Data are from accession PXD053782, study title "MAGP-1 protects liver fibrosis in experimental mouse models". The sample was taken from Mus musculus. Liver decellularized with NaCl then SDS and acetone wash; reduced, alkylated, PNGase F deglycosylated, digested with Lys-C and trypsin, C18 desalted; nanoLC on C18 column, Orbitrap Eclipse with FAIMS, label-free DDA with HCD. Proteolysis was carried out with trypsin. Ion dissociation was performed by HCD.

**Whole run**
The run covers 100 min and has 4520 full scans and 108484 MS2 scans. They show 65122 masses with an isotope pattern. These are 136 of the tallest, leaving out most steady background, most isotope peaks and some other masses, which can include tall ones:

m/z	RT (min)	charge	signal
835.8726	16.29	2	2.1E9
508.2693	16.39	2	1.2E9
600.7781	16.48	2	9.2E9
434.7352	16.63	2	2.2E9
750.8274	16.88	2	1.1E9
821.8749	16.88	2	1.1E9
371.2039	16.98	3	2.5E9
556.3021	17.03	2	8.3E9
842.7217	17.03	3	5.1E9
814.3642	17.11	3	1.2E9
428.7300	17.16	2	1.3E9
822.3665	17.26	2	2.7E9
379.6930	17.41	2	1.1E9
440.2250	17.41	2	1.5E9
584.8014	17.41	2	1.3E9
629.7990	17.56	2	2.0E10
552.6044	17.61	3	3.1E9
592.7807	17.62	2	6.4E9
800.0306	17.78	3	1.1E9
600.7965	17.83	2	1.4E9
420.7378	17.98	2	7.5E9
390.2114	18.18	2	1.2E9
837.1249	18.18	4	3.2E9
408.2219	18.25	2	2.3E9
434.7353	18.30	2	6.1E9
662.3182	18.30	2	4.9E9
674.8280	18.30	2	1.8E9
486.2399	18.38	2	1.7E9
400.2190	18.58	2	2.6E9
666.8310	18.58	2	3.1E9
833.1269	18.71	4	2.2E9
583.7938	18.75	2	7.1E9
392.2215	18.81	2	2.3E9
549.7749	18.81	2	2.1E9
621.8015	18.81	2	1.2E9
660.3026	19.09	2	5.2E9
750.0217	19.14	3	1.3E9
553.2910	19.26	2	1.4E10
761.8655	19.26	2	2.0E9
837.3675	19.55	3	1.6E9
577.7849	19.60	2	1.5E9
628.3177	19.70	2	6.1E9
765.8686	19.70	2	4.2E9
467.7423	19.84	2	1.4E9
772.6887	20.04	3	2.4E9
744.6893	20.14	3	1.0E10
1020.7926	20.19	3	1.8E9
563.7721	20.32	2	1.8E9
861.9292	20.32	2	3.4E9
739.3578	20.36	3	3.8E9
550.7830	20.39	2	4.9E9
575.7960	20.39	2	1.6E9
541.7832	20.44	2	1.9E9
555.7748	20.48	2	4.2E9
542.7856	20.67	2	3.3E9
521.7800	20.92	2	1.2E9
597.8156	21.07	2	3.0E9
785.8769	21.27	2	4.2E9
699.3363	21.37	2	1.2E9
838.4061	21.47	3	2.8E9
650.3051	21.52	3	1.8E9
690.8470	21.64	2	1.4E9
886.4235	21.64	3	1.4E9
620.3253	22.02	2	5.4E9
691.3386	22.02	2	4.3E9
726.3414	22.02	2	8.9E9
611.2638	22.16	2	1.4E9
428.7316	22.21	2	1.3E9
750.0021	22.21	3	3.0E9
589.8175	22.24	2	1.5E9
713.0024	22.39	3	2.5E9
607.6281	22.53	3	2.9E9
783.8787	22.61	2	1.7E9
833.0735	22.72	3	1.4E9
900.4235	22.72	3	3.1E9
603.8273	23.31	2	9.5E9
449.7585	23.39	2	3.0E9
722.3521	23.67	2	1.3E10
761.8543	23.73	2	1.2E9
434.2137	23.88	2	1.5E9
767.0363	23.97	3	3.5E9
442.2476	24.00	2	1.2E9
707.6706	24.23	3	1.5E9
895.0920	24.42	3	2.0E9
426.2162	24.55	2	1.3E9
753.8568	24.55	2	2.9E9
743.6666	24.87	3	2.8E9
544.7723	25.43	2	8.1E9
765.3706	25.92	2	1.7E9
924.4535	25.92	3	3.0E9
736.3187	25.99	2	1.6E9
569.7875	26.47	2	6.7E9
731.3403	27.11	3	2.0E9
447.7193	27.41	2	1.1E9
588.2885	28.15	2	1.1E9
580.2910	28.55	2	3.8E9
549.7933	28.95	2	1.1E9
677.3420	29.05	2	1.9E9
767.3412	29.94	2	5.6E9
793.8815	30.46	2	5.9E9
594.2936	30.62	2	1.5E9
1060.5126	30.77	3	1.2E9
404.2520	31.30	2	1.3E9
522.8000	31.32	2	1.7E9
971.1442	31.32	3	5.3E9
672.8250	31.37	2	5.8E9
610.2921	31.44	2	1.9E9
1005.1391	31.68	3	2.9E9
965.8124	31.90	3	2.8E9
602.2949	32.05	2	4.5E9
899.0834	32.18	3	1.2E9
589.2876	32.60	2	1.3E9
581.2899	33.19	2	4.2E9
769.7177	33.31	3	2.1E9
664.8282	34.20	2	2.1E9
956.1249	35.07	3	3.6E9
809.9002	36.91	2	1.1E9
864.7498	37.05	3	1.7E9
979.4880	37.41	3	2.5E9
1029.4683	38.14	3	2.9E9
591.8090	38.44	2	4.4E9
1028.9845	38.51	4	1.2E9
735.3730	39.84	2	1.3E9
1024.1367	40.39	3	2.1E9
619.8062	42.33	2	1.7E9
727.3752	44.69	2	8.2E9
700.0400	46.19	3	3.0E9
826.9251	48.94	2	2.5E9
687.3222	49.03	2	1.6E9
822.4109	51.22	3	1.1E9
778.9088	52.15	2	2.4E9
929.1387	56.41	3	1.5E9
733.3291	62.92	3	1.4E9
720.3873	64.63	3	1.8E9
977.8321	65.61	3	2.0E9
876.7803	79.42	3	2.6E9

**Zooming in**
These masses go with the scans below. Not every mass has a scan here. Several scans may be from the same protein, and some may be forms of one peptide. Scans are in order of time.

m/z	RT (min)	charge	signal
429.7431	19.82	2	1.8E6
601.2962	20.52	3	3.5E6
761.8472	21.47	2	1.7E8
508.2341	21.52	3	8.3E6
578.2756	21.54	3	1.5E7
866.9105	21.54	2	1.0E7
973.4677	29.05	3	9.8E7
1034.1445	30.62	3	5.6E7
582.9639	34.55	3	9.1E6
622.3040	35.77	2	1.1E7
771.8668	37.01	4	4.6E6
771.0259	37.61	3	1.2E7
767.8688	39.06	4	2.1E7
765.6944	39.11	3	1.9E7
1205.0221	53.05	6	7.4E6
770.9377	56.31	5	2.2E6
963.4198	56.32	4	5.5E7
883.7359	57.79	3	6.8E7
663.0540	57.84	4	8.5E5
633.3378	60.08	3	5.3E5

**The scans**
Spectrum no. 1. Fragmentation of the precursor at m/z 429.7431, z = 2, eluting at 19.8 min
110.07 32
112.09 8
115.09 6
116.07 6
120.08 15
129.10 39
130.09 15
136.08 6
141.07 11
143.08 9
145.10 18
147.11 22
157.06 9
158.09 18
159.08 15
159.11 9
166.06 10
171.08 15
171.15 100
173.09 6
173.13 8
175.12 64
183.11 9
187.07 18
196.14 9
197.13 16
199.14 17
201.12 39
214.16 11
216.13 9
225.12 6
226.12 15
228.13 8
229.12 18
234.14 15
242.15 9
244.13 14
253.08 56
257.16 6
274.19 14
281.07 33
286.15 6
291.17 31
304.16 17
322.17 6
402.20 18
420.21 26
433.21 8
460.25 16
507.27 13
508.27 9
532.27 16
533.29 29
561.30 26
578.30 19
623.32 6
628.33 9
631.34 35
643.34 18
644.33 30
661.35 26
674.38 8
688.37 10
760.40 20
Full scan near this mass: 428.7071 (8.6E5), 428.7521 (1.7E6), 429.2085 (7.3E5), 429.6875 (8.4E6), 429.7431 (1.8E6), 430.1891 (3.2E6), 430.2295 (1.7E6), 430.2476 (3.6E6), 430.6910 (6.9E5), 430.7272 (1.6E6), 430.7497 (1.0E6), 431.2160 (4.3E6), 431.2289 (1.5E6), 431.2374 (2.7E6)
Plausible peptides:
1) ARVEVER (50%)
2) RAVVEER (5%)
3) something else (45%)
More than one sequence is compatible with the scan.
Labelled peaks, assuming the first: 175.12 y1; 631.34 y5; 158.09 y1-NH3; 304.16 y2; 532.27 y4; 112.09 immonium R-NH3; 286.15 y2-H2O

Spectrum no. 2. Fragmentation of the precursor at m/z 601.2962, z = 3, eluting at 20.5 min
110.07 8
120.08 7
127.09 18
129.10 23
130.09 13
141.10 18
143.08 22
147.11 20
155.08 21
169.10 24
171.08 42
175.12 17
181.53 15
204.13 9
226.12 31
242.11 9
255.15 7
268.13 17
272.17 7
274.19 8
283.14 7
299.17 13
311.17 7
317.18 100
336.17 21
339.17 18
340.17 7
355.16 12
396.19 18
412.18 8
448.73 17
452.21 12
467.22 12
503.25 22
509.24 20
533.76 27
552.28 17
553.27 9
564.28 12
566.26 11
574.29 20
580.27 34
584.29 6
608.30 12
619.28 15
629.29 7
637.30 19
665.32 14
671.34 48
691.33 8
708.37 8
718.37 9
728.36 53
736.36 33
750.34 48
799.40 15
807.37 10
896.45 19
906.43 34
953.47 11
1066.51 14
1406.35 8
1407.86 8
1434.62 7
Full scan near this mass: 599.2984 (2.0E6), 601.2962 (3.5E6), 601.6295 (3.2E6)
Plausible peptides:
1) VGPP(+15.99)GP(+15.99)AGAP(+15.99)GPAGPAGEP(+15.99)GK (35%)
2) VGP(+15.99)P(+15.99)GPAGAP(+15.99)GPAGPAGEP(+15.99)GK (35%)
3) something else (30%)
The doubt is over which residue is modified.
Labelled peaks, assuming the first: 317.18 y3; 728.36 y8; 671.34 y7; 171.08 int P(+15.99)G; 906.43 b11; 736.36 b9; 226.12 int GPA; 533.76 y12++; 169.10 int PA; 129.10 a2; 503.25 y5; 143.08 int P(+15.99)G-CO; 155.08 int GP; 336.17 y7++; 574.29 y6; 147.11 y1; 509.24 int PP(+15.99)GP(+15.99)AG; 896.45 y10; 141.10 int PA-CO; 127.09 int GP-CO; 339.17 int AP(+15.99)GP; 396.19 int P(+15.99)GPAG; 448.73 y10++; 268.13 int GPP(+15.99); 799.40 y9; 665.32 b8; 1066.51 y12; 299.17 y3-H2O; 130.09 y1-NH3; 452.21 int PP(+15.99)GP(+15.99)A; 355.16 int P(+15.99)GP(+15.99)A; 608.30 b7; 953.47 y11; 242.11 int GP(+15.99)A; 204.13 y2; 412.18 int P(+15.99)GP(+15.99)AG; 708.37 a9; 283.14 int GPAG

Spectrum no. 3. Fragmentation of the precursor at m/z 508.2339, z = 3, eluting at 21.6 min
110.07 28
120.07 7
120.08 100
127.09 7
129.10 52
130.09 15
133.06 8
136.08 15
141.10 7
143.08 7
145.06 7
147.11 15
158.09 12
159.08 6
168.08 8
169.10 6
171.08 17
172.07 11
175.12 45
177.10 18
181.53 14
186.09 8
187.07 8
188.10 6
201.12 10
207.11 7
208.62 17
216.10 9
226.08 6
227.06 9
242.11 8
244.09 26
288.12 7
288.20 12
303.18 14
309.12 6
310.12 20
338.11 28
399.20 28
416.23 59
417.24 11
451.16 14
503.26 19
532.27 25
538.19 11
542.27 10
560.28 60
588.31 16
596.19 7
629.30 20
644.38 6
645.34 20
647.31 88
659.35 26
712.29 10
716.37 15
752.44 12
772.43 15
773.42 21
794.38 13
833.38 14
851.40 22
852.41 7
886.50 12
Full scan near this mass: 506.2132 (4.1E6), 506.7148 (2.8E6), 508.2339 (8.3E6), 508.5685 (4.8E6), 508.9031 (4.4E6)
Plausible peptides:
1) NGNTGEVGFSGSP(+15.99)GAR (90%)
Labelled peaks: 120.08 immonium F; 647.31 y7; 560.28 y6; 416.23 y4; 175.12 y1; 399.20 y4-NH3; 851.40 y9; 629.30 y7-H2O; 503.26 y5; 208.62 y4++; 171.08 int P(+15.99)G; 303.18 y3; 794.38 y8; 158.09 y1-NH3; 172.07 b2; 712.29 b8-NH3; 542.27 y6-H2O; 216.10 int NT; 242.11 int P(+15.99)GA; 187.07 int GE; 145.06 int SG; 288.12 int TGE; 143.08 int P(+15.99)G-CO; 159.08 int TG; 188.10 int NT-CO

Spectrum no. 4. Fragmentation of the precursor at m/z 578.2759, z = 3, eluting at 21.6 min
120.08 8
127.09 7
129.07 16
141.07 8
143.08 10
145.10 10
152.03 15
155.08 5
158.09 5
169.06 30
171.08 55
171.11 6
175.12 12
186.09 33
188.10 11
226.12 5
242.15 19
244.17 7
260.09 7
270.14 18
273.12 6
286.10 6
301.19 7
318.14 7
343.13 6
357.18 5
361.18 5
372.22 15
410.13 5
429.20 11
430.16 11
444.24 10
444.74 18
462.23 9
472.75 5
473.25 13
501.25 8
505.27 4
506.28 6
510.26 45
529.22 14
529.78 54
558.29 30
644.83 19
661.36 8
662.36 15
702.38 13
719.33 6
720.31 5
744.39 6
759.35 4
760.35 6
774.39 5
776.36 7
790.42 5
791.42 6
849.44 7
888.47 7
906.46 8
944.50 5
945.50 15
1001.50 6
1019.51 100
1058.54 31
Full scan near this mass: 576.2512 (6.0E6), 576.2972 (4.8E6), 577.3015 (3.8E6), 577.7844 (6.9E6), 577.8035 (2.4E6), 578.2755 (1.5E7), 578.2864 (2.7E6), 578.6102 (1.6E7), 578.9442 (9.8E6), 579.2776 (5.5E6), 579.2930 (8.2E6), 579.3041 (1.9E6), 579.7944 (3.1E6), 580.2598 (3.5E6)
Plausible peptides: no confident match

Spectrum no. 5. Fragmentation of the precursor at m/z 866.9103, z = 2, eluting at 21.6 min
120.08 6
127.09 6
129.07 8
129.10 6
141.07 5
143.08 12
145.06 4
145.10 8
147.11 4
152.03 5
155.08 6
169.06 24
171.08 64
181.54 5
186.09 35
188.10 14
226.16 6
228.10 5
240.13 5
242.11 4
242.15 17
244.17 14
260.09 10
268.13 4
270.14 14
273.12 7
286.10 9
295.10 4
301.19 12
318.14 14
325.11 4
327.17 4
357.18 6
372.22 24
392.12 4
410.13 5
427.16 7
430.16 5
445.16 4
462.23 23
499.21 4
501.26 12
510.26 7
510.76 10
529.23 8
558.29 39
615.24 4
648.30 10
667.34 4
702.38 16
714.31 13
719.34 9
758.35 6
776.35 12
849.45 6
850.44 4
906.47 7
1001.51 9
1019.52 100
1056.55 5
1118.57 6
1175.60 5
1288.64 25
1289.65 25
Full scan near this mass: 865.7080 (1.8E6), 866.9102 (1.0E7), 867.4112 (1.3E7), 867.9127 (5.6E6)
Plausible peptides: no confident match

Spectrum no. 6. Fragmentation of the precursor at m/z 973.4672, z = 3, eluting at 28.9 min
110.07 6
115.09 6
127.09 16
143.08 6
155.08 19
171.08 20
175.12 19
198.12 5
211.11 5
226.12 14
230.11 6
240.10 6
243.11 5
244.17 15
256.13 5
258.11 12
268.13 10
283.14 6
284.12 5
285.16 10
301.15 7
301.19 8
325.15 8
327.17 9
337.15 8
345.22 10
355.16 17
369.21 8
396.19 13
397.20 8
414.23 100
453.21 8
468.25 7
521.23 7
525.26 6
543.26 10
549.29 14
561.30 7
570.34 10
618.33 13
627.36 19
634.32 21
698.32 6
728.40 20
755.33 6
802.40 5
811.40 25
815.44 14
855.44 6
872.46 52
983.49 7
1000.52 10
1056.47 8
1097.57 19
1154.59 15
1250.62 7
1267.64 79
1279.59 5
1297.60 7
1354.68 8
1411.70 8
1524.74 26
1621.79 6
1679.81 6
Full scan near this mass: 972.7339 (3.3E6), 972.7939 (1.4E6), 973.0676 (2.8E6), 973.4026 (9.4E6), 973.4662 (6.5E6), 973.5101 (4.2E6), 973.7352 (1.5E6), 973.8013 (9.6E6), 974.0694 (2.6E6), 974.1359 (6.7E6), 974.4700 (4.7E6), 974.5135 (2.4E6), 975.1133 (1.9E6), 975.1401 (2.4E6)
Plausible peptides:
1) GPTGSAGTSGP(+15.99)P(+15.99)GLAGPP(+15.99)GSP(+15.99)GPQGSTGPQGIR (70%)
2) something else (30%)
Labelled peaks: 1267.64 y13; 872.46 y9; 1524.74 y16; 811.40 y17++; 634.32 y13++; 728.40 y7; 171.08 int GP(+15.99); 627.36 y6; 175.12 y1; 155.08 b2; 1097.57 y11; 355.16 int PP(+15.99)GS; 127.09 a2; 1154.59 y12; 226.12 int PQ; 815.44 y8; 549.29 y11++; 396.19 int P(+15.99)GPQ; 258.11 int SGP(+15.99); 268.13 int GPP(+15.99); 345.22 y3; 570.34 y5; 1000.52 y10; 325.15 int GPP(+15.99)G; 453.21 b6-H2O; 1056.47 b13; 1354.68 y14; 1411.70 y15; 1297.60 b16; 468.25 int P(+15.99)P(+15.99)GLA; 983.49 y10-NH3; 1250.62 y13-NH3; 855.44 y9-NH3; 283.14 int GPQ; 755.33 b10-H2O; 230.11 int AGT; 240.10 int SGP(+15.99)-H2O; 1621.79 y17; 143.08 int GP(+15.99)-CO; 698.32 b9-H2O; 802.40 y17-H2O++; 1279.59 b16-H2O; 211.11 int PP(+15.99); 198.12 int PQ-CO; 256.13 b3; 284.12 int GP(+15.99)P(+15.99)

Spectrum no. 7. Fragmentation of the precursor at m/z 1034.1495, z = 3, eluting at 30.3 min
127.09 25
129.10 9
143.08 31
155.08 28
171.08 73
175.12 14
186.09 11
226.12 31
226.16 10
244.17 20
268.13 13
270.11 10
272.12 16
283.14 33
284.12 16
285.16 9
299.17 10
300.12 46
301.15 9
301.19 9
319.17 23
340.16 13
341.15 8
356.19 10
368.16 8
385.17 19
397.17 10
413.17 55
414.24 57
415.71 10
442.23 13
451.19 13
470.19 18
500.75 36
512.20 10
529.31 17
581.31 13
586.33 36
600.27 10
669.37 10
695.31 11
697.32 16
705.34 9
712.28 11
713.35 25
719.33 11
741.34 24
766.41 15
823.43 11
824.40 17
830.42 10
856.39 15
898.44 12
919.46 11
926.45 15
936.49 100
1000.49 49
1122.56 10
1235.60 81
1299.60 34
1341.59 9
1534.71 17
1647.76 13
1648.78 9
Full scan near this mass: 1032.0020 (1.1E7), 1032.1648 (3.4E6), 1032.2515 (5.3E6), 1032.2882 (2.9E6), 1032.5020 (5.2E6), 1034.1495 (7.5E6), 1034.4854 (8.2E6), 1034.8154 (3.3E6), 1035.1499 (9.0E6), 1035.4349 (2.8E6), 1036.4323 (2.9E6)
Plausible peptides:
1) GPQGLQGQQGGVGPAGP(+15.99)P(+15.99)GEP(+15.99)GEP(+15.99)GPM(+15.99)GPIGSR (20%)
2) GPQGLQGQQGGVGPAGP(+15.99)P(+15.99)GEP(+15.99)GEP(+15.99)GP(+15.99)MGPIGSR (15%)
3) something else (65%)
The doubt is over which residue is modified.
Labelled peaks, assuming the first: 936.49 y10-CH4SO; 1235.60 y13-CH4SO; 413.17 int P(+15.99)P(+15.99)GE; 1000.49 y10; 300.12 int P(+15.99)GE; 586.33 y6; 500.75 y10++; 1299.60 y13; 283.14 b3; 226.12 int GPA; 155.08 b2; 127.09 a2; 319.17 y3; 470.19 int P(+15.99)GEP(+15.99)G; 529.31 y5; 1534.71 y16-CH4SO; 284.12 int GP(+15.99)P(+15.99); 175.12 y1; 1647.76 y17-CH4SO; 268.13 int P(+15.99)GP; 340.16 b4; 581.31 b6; 299.17 int QGL; 356.19 int GLQG; 1122.56 y12-CH4SO; 830.42 y8; 397.17 int EP(+15.99)GP; 415.71 y8++; 285.16 y6-NH3++; 341.15 int GP(+15.99)P(+15.99)G

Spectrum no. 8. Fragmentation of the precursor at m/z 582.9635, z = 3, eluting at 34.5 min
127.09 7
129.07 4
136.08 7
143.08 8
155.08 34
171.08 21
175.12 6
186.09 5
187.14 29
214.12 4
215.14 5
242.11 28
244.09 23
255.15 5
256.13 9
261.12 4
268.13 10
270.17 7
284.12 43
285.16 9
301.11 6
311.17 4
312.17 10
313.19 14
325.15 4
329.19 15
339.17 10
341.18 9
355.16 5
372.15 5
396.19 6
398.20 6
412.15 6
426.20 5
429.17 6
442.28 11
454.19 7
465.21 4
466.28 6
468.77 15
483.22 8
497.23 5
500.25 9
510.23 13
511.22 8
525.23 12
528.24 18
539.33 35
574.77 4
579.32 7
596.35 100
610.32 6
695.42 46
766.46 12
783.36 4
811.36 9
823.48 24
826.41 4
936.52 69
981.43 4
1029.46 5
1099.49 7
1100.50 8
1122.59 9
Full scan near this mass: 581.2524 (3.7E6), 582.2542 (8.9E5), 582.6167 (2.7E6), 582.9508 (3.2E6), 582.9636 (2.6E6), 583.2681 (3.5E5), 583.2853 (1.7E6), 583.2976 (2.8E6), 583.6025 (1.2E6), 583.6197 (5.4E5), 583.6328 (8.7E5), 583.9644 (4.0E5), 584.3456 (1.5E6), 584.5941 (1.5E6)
Plausible peptides:
1) AGDQGVPGEP(+15.99)GAVGPLGPR (90%)
Labelled peaks: 596.35 y6; 936.52 y10; 695.42 y7; 284.12 int PGE; 539.33 y5; 155.08 int PG; 242.11 int P(+15.99)GA; 823.48 y9; 244.09 b3; 171.08 int P(+15.99)G; 528.24 b6; 329.19 y3; 468.77 y10++; 510.23 b6-H2O; 525.23 int PGEP(+15.99)GA; 766.46 y8; 442.28 y4; 312.17 y3-NH3; 500.25 a6; 341.18 int P(+15.99)GAV; 285.16 int QGV; 811.36 b9; 1122.59 y12; 143.08 int P(+15.99)G-CO; 579.32 y6-NH3; 127.09 int PG-CO; 270.17 y5++; 454.19 int PGEP(+15.99)G; 301.11 int GDQ; 429.17 b5; 175.12 y1; 610.32 y13++; 398.20 int P(+15.99)GAVG; 412.15 b5-NH3; 255.15 y2-NH3; 186.09 int QG; 372.15 b4; 311.17 int GVPG; 129.07 b2; 981.43 b11; 783.36 a9

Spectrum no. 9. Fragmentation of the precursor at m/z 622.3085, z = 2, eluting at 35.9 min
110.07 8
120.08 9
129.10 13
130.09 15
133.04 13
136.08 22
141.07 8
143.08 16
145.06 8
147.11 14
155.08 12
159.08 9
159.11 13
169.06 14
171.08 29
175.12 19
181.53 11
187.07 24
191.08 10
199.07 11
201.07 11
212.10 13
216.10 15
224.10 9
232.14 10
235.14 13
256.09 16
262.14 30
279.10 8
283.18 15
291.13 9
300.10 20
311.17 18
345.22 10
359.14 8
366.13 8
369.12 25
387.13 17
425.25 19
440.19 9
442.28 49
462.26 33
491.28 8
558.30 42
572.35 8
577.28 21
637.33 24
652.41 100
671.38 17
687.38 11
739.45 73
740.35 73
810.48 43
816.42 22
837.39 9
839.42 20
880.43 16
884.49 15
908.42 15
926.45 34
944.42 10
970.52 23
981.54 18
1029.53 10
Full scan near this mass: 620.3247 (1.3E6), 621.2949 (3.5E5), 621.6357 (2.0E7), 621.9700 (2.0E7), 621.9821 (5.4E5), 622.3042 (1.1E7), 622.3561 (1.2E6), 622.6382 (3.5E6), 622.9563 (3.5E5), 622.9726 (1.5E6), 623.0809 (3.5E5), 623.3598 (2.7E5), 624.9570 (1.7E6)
Plausible peptides:
1) GSEC(+57.02)ASPLPGLR (99%)
Labelled peaks: 652.41 y6; 739.45 y7; 442.28 y4; 810.48 y8; 970.52 y9; 175.12 y1; 425.25 y4-NH3; 256.09 b3-H2O; 133.04 immonium C(cam); 345.22 y3; 145.06 b2
Probable second peptide in the scan: EGMSVYDSLDK (2+), giving 147.11 y1; 187.07 b2; 262.14 y2; 462.26 y4; 577.28 y5; 740.35 y6; 839.42 y7; 926.45 y8

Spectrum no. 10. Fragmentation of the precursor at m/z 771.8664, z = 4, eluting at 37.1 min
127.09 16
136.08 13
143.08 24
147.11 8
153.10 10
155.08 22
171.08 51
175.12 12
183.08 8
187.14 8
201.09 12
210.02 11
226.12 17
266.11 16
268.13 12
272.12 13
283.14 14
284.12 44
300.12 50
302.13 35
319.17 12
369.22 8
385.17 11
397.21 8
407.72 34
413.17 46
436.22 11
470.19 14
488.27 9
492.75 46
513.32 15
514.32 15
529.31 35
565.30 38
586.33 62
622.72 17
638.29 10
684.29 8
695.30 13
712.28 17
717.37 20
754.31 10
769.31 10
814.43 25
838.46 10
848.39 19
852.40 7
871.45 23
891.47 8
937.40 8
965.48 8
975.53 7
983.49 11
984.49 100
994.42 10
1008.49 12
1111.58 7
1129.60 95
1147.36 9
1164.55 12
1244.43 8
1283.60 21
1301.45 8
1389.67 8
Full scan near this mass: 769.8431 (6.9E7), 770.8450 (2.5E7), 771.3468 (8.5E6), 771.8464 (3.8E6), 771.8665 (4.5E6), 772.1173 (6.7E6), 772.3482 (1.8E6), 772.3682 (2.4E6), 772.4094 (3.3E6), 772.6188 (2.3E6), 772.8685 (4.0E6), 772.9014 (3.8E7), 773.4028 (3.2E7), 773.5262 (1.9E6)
Plausible peptides:
1) GPQGLQGQQGGVGPAGP(+15.99)P(+15.99)GEP(+15.99)GEP(+15.99)GPMGPIGSR (35%)
2) something else (65%)
Labelled peaks: 984.49 y10; 586.33 y6; 300.12 int P(+15.99)GE; 492.75 y10++; 413.17 int P(+15.99)P(+15.99)GE; 284.12 int GP(+15.99)P(+15.99); 529.31 y5; 407.72 y8++; 814.43 y8; 871.45 y9; 155.08 b2; 1283.60 y13; 717.37 y7; 848.39 y17++; 226.12 int GPA; 127.09 a2; 266.11 b3-NH3; 283.14 b3; 470.19 int P(+15.99)GEP(+15.99)G; 1008.49 b11; 175.12 y1; 268.13 int P(+15.99)GP; 319.17 y3; 436.22 y9++

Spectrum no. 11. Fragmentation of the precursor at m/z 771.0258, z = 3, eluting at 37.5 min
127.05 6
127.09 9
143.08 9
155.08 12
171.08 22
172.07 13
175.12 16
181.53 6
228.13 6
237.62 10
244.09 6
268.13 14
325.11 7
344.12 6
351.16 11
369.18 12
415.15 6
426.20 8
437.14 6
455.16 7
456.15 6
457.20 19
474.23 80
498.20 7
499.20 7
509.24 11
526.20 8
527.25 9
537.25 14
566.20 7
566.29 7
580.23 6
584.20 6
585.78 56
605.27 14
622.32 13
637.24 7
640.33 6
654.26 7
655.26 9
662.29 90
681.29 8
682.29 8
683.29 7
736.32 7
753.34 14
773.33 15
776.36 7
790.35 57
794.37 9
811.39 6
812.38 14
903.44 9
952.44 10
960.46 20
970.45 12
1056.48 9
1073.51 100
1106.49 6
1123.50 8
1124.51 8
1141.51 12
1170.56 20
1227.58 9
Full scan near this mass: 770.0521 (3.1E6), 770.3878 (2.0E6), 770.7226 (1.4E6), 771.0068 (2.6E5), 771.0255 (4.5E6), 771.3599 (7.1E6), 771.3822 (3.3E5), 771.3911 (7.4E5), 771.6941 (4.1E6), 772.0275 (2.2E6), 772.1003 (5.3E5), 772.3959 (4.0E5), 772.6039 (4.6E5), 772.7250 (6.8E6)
Plausible peptides:
1) GNP(+15.99)GPTGTIGDTGPP(+15.99)GLQGMP(+15.99)GER (70%)
2) something else (30%)
Labelled peaks: 1073.51 y10; 662.29 y6; 474.23 y4; 790.35 y7; 585.78 y11++; 171.08 int P(+15.99)G; 960.46 y9; 1170.56 y11; 457.20 y4-NH3; 175.12 y1; 773.33 y7-NH3; 605.27 y5; 537.25 y10++; 268.13 int P(+15.99)GP; 172.07 b2; 369.18 int P(+15.99)GPT; 155.08 int GP; 1141.51 b13; 237.62 y4++; 527.25 int P(+15.99)GPTGT; 1227.58 y12; 1056.48 y10-NH3; 127.09 int GP-CO; 903.44 y8; 143.08 int P(+15.99)G-CO; 794.37 b9-NH3; 1124.51 b13-H2O isotope; 681.29 b8-NH3; 426.20 int P(+15.99)GPTG; 1123.50 b13-H2O; 325.11 b4-NH3; 566.29 int PP(+15.99)GLQG; 811.39 b9; 580.23 b7-NH3

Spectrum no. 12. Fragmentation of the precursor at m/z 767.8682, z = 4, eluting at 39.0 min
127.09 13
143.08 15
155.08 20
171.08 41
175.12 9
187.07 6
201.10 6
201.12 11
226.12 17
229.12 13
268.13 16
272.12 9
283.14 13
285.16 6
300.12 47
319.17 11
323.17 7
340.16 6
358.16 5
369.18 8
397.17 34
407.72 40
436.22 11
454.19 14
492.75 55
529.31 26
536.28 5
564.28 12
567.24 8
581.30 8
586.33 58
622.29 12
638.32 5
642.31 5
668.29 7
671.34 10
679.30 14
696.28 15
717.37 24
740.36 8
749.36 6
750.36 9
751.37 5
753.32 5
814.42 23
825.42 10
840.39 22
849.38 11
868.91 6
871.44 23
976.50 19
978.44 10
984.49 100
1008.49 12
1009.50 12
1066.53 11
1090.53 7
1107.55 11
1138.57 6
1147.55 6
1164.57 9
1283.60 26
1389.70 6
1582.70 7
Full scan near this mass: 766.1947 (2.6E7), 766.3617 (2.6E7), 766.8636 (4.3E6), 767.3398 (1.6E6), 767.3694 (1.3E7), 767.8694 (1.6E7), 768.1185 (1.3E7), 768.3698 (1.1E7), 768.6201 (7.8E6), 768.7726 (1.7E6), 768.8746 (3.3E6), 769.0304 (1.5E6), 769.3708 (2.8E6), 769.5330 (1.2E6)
Plausible peptides:
1) GPQGLQGQQGGVGPAGPP(+15.99)GEP(+15.99)GEP(+15.99)GPMGPIGSR (70%)
2) something else (30%)
Labelled peaks: 984.49 y10; 586.33 y6; 492.75 y10++; 300.12 int P(+15.99)GE; 171.08 int P(+15.99)G; 407.72 y8++; 397.17 int PP(+15.99)GE; 529.31 y5; 1283.60 y13; 717.37 y7; 814.42 y8; 871.44 y9; 840.39 y17++; 155.08 b2; 226.12 int PQ; 268.13 int GPP(+15.99); 143.08 int P(+15.99)G-CO; 127.09 a2; 283.14 b3; 1009.50 b11 isotope; 564.28 b6-NH3; 1008.49 b11; 1107.55 b12; 319.17 y3; 436.22 y9++; 1164.57 b13; 175.12 y1; 581.30 b6; 567.24 int PP(+15.99)GEP(+15.99)G; 1090.53 b12-NH3; 1582.70 y16; 323.17 int PAGP; 868.91 y18++; 285.16 y6-NH3++; 1147.55 b13-NH3; 187.07 int GE; 1389.70 b16; 340.16 b4; 749.36 b8-NH3; 638.32 b7; 642.31 y13++

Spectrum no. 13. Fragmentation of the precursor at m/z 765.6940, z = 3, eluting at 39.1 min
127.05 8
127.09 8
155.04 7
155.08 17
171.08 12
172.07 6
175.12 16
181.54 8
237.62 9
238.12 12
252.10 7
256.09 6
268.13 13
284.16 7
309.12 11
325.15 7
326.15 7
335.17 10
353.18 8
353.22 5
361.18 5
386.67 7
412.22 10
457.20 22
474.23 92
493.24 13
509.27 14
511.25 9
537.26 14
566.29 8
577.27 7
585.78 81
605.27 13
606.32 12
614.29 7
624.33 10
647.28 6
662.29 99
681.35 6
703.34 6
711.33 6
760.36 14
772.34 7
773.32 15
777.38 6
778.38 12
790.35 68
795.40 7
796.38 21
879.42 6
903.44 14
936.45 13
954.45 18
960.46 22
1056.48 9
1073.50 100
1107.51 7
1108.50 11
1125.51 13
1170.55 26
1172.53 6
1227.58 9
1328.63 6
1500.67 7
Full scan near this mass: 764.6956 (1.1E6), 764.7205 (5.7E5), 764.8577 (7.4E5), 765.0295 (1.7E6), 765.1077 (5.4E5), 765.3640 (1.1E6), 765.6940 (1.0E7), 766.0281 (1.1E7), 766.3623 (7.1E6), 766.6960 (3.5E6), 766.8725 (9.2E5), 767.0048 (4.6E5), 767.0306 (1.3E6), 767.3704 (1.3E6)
Plausible peptides:
1) GNPGPTGTIGDTGPP(+15.99)GLQGMP(+15.99)GER (90%)
Labelled peaks: 1073.50 y10; 662.29 y6; 474.23 y4; 585.78 y11++; 790.35 y7; 1170.55 y11; 457.20 y4-NH3; 960.46 y9; 155.08 int PG; 175.12 y1; 773.32 y7-NH3; 903.44 y8; 509.27 int PP(+15.99)GLQ; 537.26 y10++; 1125.51 b13; 605.27 y5; 268.13 int GPP(+15.99); 778.38 b9-NH3; 171.08 int P(+15.99)G; 309.12 b4-NH3; 412.22 int P(+15.99)GLQ; 237.62 y4++; 511.25 int PGPTGT; 1056.48 y10-NH3; 1227.58 y12; 127.09 int PG-CO; 566.29 int PP(+15.99)GLQG; 353.18 int PGPT; 577.27 y11-NH3++; 1107.51 b13-H2O; 795.40 b9; 772.34 y7-H2O; 284.16 int P(+15.99)GL; 155.04 b2-NH3; 386.67 y7-H2O++; 326.15 b4; 252.10 b3-NH3; 1500.67 y15; 325.15 int GPP(+15.99)G; 614.29 y12++; 777.38 b9-H2O; 172.07 b2; 1328.63 y13; 361.18 y3

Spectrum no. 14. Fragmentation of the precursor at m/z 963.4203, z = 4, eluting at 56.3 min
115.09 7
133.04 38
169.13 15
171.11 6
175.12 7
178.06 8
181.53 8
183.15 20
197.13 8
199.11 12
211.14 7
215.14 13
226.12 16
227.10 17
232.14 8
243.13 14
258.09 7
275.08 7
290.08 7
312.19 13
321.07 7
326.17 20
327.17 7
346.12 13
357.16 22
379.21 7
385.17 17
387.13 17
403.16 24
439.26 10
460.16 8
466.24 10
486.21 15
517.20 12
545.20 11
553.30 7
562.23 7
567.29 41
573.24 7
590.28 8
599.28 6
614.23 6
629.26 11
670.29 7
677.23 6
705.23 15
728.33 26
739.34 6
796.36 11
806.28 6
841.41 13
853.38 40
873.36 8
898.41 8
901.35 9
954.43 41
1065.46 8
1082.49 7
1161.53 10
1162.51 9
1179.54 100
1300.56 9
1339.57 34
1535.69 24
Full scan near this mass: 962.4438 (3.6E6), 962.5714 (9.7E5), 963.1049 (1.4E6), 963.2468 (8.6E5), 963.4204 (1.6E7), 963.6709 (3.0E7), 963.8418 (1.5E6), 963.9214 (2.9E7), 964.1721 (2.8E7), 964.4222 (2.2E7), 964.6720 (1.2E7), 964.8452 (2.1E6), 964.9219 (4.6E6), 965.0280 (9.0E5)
Plausible peptides:
1) IEC(+57.02)PEVLNC(+57.02)ANPITPTGEC(+57.02)C(+57.02)PVC(+57.02)PQTGGGDTSFGR (99%)
Labelled peaks: 1179.54 y12; 954.43 y10; 567.29 y5; 853.38 y9; 133.04 immonium C(cam); 1339.57 y13; 728.33 b6; 403.16 b3; 1535.69 y15; 357.16 int C(+57.02)PV; 326.17 int PEV; 183.15 int PI-CO; 385.17 int PTGE; 387.13 int EC(+57.02)P; 227.10 int PE; 226.12 int PQ; 169.13 int PV-CO; 705.23 int PTGEC(+57.02)C(+57.02); 243.13 b2; 312.19 int PIT; 346.12 int NC(+57.02)A; 215.14 a2; 841.41 b7; 199.11 int TP; 545.20 int PTGEC(+57.02); 629.26 b5; 796.36 y8; 466.24 y4; 439.26 int PEVL; 1161.53 y12-H2O; 1162.51 y12-NH3; 1300.56 b11; 590.28 y12++; 197.13 int PV; 460.16 int NC(+57.02)AN; 232.14 y2; 1065.46 y11-NH3; 275.08 int NC(+57.02); 258.09 int C(+57.02)P; 670.29 y13++; 321.07 int C(+57.02)C(+57.02); 553.30 int PEVLN; 175.12 y1; 211.14 int PI; 1082.49 y11; 327.17 int PQT; 379.21 y3; 290.08 int EC(+57.02); 171.11 int TP-CO; 739.34 y7

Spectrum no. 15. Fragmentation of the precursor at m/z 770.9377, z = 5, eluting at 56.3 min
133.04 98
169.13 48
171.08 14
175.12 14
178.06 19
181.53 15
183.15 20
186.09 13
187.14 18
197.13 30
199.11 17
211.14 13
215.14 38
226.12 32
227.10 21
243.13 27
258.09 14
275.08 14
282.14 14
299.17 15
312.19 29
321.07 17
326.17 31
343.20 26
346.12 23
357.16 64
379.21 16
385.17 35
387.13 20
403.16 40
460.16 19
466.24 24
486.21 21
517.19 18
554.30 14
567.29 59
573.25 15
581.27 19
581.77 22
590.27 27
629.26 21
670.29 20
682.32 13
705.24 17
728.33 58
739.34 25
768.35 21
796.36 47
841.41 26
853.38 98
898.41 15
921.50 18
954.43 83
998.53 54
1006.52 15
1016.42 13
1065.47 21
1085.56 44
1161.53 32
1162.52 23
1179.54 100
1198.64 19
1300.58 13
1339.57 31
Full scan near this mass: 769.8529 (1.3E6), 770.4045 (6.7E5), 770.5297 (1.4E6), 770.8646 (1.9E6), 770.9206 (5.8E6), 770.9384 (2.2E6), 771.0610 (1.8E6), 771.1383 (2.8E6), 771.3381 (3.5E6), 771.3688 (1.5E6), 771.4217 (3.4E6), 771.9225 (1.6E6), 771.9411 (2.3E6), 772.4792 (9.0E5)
The same neutral mass as scan 14, in a different charge state and at about the same time. The peaks in common include that scan's y7, y8, y9, y10, y12, y12++, y13 and y13++.
Plausible peptides:
1) IEC(+57.02)PEVLNC(+57.02)ANPITPTGEC(+57.02)C(+57.02)PVC(+57.02)PQTGGGDTSFGR (99%)
Labelled peaks: 1179.54 y12; 133.04 immonium C(cam); 853.38 y9; 954.43 y10; 357.16 int C(+57.02)PV; 567.29 y5; 728.33 b6; 169.13 int PV-CO; 796.36 y8; 403.16 b3; 215.14 a2; 385.17 int PTGE; 1161.53 y12-H2O; 226.12 int PQ; 1339.57 y13; 326.17 int PEV; 197.13 int PV; 312.19 int PIT; 590.27 y12++; 243.13 b2; 841.41 b7; 739.34 y7; 466.24 y4; 1162.52 y12-NH3; 346.12 int NC(+57.02)A; 581.77 y12-NH3++; 227.10 int PE; 768.35 y15++; 1065.47 y11-NH3; 629.26 b5; 670.29 y13++; 183.15 int PI-CO; 387.13 int EC(+57.02)P; 581.27 y12-H2O++; 460.16 int NC(+57.02)AN; 517.19 int C(+57.02)C(+57.02)PV; 199.11 int TP; 321.07 int C(+57.02)C(+57.02); 705.24 int PTGEC(+57.02)C(+57.02); 379.21 y3; 175.12 y1; 258.09 int C(+57.02)P; 275.08 int NC(+57.02); 211.14 int PI; 186.09 int AN; 682.32 y6; 1300.58 b11
Probable second peptide in the scan: TLQISPLDNGDLVR (2+), giving 343.20 b3; 998.53 y9; 1085.56 y10; 1198.64 y11

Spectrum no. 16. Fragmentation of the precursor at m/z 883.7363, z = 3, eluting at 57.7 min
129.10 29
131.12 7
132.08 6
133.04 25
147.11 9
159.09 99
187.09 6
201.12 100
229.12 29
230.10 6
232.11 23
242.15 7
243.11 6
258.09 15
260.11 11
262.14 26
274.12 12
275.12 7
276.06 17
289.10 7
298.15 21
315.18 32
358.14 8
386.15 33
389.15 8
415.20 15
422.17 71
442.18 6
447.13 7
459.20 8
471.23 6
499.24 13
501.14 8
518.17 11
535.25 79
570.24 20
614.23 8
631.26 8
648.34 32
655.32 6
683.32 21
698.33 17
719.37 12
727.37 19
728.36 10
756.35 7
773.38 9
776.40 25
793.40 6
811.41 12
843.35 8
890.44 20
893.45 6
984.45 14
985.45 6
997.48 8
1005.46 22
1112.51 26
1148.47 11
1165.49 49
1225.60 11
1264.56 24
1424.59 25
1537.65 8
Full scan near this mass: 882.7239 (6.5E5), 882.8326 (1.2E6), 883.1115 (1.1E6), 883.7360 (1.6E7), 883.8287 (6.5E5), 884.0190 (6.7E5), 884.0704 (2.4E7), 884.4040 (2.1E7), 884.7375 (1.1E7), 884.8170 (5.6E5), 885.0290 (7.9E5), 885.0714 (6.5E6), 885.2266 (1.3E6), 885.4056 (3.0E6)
Plausible peptides:
1) DIWKPSPC(+57.02)QIC(+57.02)VC(+57.02)DNGAILC(+57.02)DK (99%)
Labelled peaks: 201.12 a2; 159.09 immonium W; 535.25 y4; 422.17 y3; 1165.49 y10; 386.15 int PC(+57.02)Q; 648.34 y5; 315.18 int WK; 229.12 b2; 129.10 y1-H2O; 1112.51 b9; 262.14 y2; 1424.59 y12; 133.04 immonium C(cam); 776.40 y7; 1264.56 y11; 232.11 int C(+57.02)V-CO; 1005.46 y9; 683.32 int PSPC(+57.02)QI; 890.44 y8; 727.37 b6; 276.06 int C(+57.02)D; 415.20 b3; 258.09 int PC(+57.02); 984.45 b8; 274.12 int IC(+57.02); 719.37 y6; 260.11 int C(+57.02)V; 1148.47 y10-NH3; 1225.60 b10; 147.11 y1; 389.15 int LC(+57.02)D; 358.14 int DNGA; 289.10 int C(+57.02)Q; 447.13 int C(+57.02)DNG; 242.15 int QI; 442.18 int PSPC(+57.02); 230.10 int PC(+57.02)-CO; 243.11 int NGA

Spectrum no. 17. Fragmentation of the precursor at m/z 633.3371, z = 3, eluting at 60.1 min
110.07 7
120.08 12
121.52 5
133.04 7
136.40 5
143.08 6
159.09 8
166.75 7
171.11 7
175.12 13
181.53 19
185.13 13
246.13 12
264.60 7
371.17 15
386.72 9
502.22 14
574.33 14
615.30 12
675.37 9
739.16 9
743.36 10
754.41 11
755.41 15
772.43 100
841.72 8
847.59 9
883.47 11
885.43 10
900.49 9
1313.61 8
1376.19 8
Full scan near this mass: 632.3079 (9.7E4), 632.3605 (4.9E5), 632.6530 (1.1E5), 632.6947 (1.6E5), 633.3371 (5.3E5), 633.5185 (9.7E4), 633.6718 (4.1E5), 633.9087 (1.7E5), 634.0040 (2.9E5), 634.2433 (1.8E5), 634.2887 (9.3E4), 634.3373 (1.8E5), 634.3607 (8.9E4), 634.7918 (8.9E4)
Plausible peptides:
1) LAAQPLC(+57.02)MIQPTASGALR (90%)
Labelled peaks: 772.43 y8; 755.41 y8-NH3; 371.17 int PLC(+57.02); 574.33 y6; 175.12 y1; 185.13 b2; 615.30 int PLC(+57.02)MI; 883.47 y9-NH3; 754.41 y8-H2O; 743.36 int PLC(+57.02)MIQ; 885.43 b8; 900.49 y9; 675.37 y7; 386.72 y8++; 133.04 immonium C(cam)

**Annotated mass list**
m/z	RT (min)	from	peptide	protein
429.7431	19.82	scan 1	ARVEVER (uncertain)	-
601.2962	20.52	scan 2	VGPP(+15.99)GP(+15.99)AGAP(+15.99)GPAGPAGEP(+15.99)GK (only a guess)	Col5a2, if the peptide is right
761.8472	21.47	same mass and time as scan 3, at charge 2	NGNTGEVGFSGSP(+15.99)GAR	Col5a2
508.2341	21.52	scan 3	NGNTGEVGFSGSP(+15.99)GAR	Col5a2
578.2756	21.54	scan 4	unknown	-
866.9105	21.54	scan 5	unknown	-
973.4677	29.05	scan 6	GPTGSAGTSGP(+15.99)P(+15.99)GLAGPP(+15.99)GSP(+15.99)GPQGSTGPQGIR (uncertain)	Col5a2, if the peptide is right
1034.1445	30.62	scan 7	GPQGLQGQQGGVGPAGP(+15.99)P(+15.99)GEP(+15.99)GEP(+15.99)GPM(+15.99)GPIGSR (only a guess)	Col5a2, if the peptide is right
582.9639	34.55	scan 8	AGDQGVPGEP(+15.99)GAVGPLGPR	Col5a2
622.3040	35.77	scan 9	GSEC(+57.02)ASPLPGLR	Ltbp4
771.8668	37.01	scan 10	GPQGLQGQQGGVGPAGP(+15.99)P(+15.99)GEP(+15.99)GEP(+15.99)GPMGPIGSR (only a guess)	Col5a2, if the peptide is right
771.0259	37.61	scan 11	GNP(+15.99)GPTGTIGDTGPP(+15.99)GLQGMP(+15.99)GER (uncertain)	Col5a2, if the peptide is right
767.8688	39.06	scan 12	GPQGLQGQQGGVGPAGPP(+15.99)GEP(+15.99)GEP(+15.99)GPMGPIGSR (uncertain)	Col5a2, if the peptide is right
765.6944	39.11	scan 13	GNPGPTGTIGDTGPP(+15.99)GLQGMP(+15.99)GER	Col5a2
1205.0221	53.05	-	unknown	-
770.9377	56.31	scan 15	IEC(+57.02)PEVLNC(+57.02)ANPITPTGEC(+57.02)C(+57.02)PVC(+57.02)PQTGGGDTSFGR	Col5a2
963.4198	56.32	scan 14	IEC(+57.02)PEVLNC(+57.02)ANPITPTGEC(+57.02)C(+57.02)PVC(+57.02)PQTGGGDTSFGR	Col5a2
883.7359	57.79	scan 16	DIWKPSPC(+57.02)QIC(+57.02)VC(+57.02)DNGAILC(+57.02)DK	Col5a2
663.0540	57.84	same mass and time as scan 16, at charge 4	DIWKPSPC(+57.02)QIC(+57.02)VC(+57.02)DNGAILC(+57.02)DK	Col5a2
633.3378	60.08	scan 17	LAAQPLC(+57.02)MIQPTASGALR	Rtkn

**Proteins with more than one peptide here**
- Scans 3, 8, 13, 14, 15 and 16: 5 peptides of Collagen alpha-2(V) chain (Col5a2, Q3U962). These scans cover residues 51-107, 270-285, 690-708 and 742-765 of its 1497 residues. Scans 2, 6, 7, 10, 11 and 12 may belong here too.